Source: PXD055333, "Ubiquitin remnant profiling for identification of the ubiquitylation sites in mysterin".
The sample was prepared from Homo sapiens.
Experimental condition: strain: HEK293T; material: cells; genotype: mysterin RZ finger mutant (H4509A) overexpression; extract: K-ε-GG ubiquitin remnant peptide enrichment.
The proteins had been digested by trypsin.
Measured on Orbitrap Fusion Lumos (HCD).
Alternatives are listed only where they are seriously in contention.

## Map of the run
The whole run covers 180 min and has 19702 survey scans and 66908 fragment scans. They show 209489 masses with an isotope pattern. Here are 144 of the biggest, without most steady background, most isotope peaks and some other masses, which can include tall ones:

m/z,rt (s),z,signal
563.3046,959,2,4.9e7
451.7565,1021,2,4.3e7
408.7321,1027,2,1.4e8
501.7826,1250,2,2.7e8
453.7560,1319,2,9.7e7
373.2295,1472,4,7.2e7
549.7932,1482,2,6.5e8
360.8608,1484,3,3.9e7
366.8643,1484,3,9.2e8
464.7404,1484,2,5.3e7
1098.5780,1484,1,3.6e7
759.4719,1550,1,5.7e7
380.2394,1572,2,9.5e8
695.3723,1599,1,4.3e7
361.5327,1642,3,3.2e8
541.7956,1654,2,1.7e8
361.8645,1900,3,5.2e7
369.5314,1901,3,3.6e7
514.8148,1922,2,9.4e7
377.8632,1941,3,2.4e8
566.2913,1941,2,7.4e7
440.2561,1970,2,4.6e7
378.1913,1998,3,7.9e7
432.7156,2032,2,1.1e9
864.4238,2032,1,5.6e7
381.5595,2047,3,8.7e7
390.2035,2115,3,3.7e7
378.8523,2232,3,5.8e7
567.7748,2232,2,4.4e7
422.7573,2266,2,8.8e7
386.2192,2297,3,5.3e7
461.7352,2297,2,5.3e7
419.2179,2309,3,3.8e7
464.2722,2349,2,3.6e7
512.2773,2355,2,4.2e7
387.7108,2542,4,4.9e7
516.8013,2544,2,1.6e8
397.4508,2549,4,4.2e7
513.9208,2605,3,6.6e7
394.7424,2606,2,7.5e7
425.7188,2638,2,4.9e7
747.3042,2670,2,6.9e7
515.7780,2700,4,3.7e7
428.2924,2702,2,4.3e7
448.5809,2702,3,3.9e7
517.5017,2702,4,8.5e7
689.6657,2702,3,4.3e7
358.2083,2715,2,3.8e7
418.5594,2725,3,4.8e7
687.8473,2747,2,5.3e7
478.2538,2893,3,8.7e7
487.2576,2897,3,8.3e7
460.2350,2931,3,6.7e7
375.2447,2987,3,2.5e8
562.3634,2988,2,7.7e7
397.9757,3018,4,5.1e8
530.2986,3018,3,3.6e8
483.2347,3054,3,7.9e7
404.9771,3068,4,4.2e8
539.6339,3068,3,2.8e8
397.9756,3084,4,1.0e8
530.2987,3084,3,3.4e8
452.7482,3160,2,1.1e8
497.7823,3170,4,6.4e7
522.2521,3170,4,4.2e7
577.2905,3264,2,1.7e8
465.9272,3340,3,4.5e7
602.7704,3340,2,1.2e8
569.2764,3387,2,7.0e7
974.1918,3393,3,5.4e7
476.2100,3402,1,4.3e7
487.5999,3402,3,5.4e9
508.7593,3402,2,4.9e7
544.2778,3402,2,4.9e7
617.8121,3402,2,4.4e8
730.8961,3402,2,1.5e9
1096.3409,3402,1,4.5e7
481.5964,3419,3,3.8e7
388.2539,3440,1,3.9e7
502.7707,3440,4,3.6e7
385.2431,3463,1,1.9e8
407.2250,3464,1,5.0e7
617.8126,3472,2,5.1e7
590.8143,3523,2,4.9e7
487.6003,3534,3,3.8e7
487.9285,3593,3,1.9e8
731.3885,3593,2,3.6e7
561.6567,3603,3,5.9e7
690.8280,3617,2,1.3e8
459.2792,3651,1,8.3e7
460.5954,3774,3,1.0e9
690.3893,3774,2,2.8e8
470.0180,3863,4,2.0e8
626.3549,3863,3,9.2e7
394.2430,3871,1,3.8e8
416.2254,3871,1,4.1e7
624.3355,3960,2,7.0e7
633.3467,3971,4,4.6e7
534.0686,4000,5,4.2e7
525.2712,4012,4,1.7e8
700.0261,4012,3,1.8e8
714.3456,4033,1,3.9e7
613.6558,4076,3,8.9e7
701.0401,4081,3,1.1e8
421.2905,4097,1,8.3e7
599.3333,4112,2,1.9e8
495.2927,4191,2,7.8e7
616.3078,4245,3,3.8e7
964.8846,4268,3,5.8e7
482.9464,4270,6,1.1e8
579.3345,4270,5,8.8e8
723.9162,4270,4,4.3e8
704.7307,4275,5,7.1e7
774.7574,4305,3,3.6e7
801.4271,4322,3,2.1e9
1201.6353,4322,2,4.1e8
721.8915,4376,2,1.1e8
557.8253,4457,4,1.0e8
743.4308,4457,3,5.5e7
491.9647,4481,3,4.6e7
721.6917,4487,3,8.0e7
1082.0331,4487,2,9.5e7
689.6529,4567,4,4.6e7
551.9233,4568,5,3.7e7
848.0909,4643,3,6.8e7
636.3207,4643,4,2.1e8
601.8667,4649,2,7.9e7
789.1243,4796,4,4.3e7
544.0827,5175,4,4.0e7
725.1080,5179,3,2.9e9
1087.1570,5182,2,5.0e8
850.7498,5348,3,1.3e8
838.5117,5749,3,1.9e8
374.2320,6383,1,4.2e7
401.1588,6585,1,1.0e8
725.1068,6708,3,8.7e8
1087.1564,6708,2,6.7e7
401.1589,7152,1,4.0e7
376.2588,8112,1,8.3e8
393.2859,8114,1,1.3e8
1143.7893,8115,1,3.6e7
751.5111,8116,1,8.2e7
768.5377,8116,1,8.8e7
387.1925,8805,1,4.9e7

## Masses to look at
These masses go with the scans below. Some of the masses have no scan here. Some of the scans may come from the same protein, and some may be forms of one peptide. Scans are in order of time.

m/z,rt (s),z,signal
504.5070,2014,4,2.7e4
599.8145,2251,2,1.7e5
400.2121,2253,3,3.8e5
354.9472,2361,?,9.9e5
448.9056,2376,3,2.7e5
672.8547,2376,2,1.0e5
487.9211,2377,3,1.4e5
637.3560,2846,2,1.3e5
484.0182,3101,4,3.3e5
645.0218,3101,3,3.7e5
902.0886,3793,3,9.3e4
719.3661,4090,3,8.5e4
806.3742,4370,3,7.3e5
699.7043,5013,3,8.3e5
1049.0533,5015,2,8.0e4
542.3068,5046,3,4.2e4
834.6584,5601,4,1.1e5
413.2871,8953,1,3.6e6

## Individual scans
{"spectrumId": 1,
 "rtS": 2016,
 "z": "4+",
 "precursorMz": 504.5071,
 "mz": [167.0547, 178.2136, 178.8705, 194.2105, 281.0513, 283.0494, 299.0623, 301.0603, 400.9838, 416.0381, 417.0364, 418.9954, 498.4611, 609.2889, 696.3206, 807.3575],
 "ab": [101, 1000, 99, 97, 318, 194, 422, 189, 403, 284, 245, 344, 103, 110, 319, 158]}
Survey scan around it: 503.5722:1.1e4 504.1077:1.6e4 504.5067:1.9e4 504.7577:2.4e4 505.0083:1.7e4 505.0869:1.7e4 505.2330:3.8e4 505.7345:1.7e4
Top hit: no confident match

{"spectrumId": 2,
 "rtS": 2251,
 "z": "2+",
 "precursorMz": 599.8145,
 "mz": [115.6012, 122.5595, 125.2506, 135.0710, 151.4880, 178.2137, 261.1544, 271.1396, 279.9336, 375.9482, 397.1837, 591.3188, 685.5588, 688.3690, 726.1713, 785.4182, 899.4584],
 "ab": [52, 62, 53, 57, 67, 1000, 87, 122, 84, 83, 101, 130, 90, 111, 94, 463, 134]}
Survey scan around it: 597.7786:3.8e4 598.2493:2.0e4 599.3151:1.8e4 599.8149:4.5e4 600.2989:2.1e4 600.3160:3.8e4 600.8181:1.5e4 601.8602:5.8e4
Top hit: GK[GG]NPPPEFAK
Chance of being right: 0.90
Peak identities: b3-NH3 (397.1837), y5 (591.3188), y6 (688.3690), y7 (785.4182), y8 (899.4584)

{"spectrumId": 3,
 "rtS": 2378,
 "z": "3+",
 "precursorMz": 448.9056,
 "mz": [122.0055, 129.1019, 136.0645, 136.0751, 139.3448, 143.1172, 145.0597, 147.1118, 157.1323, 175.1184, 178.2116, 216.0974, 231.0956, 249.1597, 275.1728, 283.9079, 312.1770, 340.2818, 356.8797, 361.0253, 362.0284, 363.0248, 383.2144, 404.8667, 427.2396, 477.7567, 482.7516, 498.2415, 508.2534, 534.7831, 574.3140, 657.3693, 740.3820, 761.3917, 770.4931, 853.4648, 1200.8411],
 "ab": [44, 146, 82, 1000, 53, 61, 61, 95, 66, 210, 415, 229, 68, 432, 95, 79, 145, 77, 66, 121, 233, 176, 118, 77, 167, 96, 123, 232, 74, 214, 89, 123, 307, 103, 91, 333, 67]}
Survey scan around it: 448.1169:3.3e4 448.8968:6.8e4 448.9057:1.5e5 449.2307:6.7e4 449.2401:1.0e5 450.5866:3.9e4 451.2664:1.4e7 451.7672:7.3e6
Top hit: YLSQLK[GG]DAHR
Chance of being right: 0.99
Peak identities: immonium Y (136.0751), y1 (175.1184), int. SQ (216.0974), a2 (249.1597), y2 (312.1770), y3 (383.2144), y6^2 (427.2396), y7-NH3^2 (482.7516), y4 (498.2415), y8^2 (534.7831), y5 (740.3820), y6 (853.4648)

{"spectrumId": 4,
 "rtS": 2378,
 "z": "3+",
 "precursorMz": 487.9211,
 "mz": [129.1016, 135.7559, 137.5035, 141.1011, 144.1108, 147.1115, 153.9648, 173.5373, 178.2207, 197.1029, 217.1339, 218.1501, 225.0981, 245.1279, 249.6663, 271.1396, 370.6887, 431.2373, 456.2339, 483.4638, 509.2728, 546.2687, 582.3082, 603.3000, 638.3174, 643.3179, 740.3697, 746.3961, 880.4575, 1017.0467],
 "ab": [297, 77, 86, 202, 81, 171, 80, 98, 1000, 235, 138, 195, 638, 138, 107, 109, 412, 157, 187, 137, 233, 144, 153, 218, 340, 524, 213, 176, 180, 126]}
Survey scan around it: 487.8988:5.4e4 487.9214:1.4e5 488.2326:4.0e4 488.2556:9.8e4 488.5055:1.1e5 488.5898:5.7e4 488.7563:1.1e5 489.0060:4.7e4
Top hit: SHPFIK[GG]EYQAK
Chance of being right: 0.99
Peak identities: y1-H2O (129.1016), y1 (147.1115), a2 (197.1029), y2 (218.1501), b2 (225.0981), y4 (509.2728), b5 (582.3082), y5 (638.3174), y6 (880.4575)

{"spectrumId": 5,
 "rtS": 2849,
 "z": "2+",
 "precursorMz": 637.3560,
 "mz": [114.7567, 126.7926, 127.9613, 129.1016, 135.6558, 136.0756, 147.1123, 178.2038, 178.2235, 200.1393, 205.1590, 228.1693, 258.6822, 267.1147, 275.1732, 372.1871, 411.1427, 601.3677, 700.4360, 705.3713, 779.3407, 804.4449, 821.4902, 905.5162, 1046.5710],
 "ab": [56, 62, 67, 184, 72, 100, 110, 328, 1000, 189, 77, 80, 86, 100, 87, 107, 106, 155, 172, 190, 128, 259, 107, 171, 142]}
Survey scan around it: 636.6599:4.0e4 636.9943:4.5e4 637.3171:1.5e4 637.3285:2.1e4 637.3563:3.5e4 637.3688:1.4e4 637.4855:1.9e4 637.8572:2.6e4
Top hit: unknown

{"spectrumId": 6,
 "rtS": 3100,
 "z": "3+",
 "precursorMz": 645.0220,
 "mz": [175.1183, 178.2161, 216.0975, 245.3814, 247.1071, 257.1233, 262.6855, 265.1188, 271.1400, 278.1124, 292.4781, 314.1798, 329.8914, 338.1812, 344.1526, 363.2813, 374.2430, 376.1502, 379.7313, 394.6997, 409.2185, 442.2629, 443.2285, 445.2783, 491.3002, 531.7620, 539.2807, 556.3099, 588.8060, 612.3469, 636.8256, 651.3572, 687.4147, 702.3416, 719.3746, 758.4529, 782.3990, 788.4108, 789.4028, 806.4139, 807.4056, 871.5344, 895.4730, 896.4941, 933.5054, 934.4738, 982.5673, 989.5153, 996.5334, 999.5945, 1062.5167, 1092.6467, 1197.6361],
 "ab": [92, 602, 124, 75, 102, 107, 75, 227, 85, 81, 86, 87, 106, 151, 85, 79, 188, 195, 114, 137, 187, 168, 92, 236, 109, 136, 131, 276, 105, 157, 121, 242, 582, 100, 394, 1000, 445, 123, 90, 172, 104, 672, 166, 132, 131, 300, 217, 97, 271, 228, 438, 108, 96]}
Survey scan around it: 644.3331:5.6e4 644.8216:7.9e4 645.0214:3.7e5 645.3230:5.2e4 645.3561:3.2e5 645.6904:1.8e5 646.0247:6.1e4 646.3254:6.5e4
Top hit: KEAINYSQQLAK[GG]ANLK
Chance of being right: 0.99
Peak identities: int. SQ (216.0975), int. QQ (257.1233), int. NY (278.1124), y3 (374.2430), y6^2 (379.7313), b7-H2O^2 (394.6997), b4 (442.2629), y4 (445.2783), b9^2 (531.7620), b5-NH3 (539.2807), b5 (556.3099), y5 (687.4147), b6-NH3 (702.3416), b6 (719.3746), y6 (758.4529), b7 (806.4139), y7 (871.5344), b8 (934.4738), y8-NH3 (982.5673), y8 (999.5945), b9 (1062.5167), y10-NH3 (1197.6361)

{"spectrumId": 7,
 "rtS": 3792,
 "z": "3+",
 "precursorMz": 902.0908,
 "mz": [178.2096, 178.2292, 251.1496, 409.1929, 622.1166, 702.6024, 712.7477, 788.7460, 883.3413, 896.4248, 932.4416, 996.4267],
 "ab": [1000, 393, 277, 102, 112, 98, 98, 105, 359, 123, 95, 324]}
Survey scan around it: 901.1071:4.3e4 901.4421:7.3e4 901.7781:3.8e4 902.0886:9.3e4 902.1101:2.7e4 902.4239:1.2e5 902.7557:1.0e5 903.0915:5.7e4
Top hit: LHTIEQAWEQETK[GG]LGNESSM[Oxidation]DK
Chance of being right: 0.60
Peak identities: b2 (251.1496), y8 (883.3413), p-NH3^3 (896.4248), y9 (996.4267)

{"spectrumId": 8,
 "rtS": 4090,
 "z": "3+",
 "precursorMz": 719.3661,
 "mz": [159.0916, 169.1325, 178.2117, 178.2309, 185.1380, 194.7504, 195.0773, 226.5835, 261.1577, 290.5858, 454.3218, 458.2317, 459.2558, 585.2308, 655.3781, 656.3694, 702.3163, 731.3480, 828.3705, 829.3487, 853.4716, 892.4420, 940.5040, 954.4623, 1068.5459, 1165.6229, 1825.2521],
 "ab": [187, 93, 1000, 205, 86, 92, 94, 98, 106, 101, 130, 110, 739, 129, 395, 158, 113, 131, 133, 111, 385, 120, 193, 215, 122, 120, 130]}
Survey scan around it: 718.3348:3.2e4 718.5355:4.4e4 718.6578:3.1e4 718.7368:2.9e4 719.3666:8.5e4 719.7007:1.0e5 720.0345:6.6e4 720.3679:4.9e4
Top hit: QTAWDLMK[GG]QSPTPVPTNK
Chance of being right: 0.90
Peak identities: immonium W (159.0916), y2 (261.1577), int. K[GG]QS (458.2317), y4 (459.2558), b5-NH3 (585.2308), y6 (655.3781), b7-H2O (828.3705), b7-NH3 (829.3487), y8 (853.4716), y9 (940.5040)

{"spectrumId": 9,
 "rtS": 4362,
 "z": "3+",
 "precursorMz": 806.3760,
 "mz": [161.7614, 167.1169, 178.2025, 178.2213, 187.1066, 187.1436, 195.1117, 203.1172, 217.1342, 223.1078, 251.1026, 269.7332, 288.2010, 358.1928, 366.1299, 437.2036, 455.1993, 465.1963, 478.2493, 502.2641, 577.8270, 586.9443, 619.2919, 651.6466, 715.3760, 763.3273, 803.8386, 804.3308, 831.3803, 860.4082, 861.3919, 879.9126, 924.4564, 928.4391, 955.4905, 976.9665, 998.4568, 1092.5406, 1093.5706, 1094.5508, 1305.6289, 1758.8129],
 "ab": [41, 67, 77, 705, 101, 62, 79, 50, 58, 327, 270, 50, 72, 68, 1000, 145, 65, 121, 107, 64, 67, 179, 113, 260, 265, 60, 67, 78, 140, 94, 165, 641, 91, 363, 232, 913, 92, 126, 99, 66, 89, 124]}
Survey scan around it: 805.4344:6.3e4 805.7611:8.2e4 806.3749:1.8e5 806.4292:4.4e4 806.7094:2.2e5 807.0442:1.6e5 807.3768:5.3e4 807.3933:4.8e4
Top hit: SYDVPPPPMEPDHPFYSNISK
Chance of being right: 0.90
Peak identities: int. PP-CO (167.1169), int. PP (195.1117), a2 (223.1078), b2 (251.1026), b3 (366.1299), a4 (437.2036), int. PPME (455.1993), b4 (465.1963), y8^2 (478.2493), y14^2 (831.3803), y15^2 (879.9126), y16^2 (928.4391), y8 (955.4905), y17^2 (976.9665), y9 (1092.5406), y15 (1758.8129)

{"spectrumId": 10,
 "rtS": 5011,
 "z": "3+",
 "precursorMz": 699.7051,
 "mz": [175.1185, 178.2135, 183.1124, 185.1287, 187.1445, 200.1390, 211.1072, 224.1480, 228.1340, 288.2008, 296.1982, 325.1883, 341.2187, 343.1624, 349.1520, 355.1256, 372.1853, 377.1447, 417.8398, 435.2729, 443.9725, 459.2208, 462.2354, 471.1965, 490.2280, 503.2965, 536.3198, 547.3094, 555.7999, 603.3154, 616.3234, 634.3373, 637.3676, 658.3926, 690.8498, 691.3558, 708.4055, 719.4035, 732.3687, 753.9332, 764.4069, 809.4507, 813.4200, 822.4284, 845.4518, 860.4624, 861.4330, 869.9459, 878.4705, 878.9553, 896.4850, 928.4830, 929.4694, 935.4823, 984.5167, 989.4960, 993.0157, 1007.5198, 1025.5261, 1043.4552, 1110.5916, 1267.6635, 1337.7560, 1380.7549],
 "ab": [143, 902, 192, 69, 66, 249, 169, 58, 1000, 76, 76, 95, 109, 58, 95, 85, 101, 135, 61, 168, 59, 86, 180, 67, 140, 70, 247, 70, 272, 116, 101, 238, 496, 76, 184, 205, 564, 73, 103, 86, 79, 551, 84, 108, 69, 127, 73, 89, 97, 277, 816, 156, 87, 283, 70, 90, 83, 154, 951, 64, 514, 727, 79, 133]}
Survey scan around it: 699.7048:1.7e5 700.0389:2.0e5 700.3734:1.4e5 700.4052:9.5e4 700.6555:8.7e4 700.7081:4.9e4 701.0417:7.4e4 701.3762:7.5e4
Top hit: LNLGGDFIK[GG]ESTATTFLR
Chance of being right: 0.99
Peak identities: y1 (175.1185), a2 (200.1390), b2-NH3 (211.1072), b2 (228.1340), y2 (288.2008), b3 (341.2187), int. LGGD (343.1624), int. K[GG]E (372.1853), int. GGDF (377.1447), y3 (435.2729), int. K[GG]ES (459.2208), int. FIK[GG] (503.2965), y4 (536.3198), y10^2 (634.3373), y5 (637.3676), y6 (708.4055), y12^2 (764.4069), y7 (809.4507), b8-NH3 (813.4200), y15-H2O^2 (869.9459), y8-H2O (878.4705), y15^2 (878.9553), y8 (896.4850), y16^2 (935.4823), y9-H2O (1007.5198), y9 (1025.5261), y10 (1267.6635), y11 (1380.7549)

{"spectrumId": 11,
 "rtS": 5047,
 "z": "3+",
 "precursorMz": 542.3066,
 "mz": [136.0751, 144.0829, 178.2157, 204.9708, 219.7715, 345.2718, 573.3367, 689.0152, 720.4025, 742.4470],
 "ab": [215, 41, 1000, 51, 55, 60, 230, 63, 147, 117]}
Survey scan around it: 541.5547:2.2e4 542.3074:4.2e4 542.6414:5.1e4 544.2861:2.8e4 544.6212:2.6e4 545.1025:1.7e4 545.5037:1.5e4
Top hit: LK[GG]TITAYFGDLIR
Chance of being right: 0.90
Peak identities: immonium Y (136.0751), y5 (573.3367), y6 (720.4025), b6 (742.4470)

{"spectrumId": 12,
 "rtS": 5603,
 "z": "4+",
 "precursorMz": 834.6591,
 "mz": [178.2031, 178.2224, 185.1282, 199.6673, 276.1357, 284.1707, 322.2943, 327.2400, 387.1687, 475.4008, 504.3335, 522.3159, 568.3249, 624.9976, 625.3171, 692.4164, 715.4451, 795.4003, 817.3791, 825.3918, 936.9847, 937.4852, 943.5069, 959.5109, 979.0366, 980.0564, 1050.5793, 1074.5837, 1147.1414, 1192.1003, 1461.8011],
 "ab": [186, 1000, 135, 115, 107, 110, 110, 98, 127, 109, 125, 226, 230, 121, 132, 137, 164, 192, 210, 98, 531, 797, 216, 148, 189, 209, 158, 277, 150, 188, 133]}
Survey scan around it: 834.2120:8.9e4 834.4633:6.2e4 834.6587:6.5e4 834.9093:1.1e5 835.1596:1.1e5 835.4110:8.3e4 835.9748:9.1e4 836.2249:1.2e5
Top hit: QFQFTDWPEQGVPK[GG]SGEGFIDFIGQVHK
Chance of being right: 0.60
Peak identities: b2 (276.1357), y2 (284.1707), b3-NH3 (387.1687), y5 (568.3249), y16^3 (624.9976), y16^2 (936.9847), y16^2 M+1 (937.4852), y8 (943.5069), y21^2 (1192.1003)

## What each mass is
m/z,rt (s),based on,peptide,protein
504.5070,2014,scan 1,unknown,-
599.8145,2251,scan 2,GK[GG]NPPPEFAK,KPNA6
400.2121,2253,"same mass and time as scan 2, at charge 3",GK[GG]NPPPEFAK,KPNA6
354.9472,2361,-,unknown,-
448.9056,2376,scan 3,YLSQLK[GG]DAHR,COPE
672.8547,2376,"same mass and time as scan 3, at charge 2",YLSQLK[GG]DAHR,COPE
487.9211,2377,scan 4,SHPFIK[GG]EYQAK,COPE
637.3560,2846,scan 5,unknown,-
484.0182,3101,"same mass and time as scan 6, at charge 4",KEAINYSQQLAK[GG]ANLK,CEP290
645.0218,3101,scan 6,KEAINYSQQLAK[GG]ANLK,CEP290
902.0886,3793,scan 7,LHTIEQAWEQETK[GG]LGNESSM[Oxidation]DK (uncertain),"CEP290, if the peptide is right"
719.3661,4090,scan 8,QTAWDLMK[GG]QSPTPVPTNK,CEP290
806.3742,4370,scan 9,SYDVPPPPMEPDHPFYSNISK,PGAM1 (or a close relative)
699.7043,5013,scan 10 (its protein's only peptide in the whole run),LNLGGDFIK[GG]ESTATTFLR,YIPF4 (rests on one peptide)
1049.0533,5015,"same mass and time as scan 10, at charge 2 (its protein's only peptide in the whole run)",LNLGGDFIK[GG]ESTATTFLR,YIPF4 (rests on one peptide)
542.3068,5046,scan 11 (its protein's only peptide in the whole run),LK[GG]TITAYFGDLIR,TGS1 (rests on one peptide)
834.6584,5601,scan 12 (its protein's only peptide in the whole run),QFQFTDWPEQGVPK[GG]SGEGFIDFIGQVHK (uncertain),"PTPRS (or a close relative), if the peptide is right (rests on one peptide)"
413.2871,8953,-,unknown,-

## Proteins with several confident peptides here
- Scans 3 and 4: 2 peptides of Coatomer subunit epsilon (COPE, O14579). These scans cover residues 273-293 of its 308 residues.
- Scans 6 and 8: 2 peptides of Centrosomal protein of 290 kDa (CEP290, O15078). These scans cover residues 724-739 and 1601-1618 of its 2479 residues. Scan 7 may belong here too.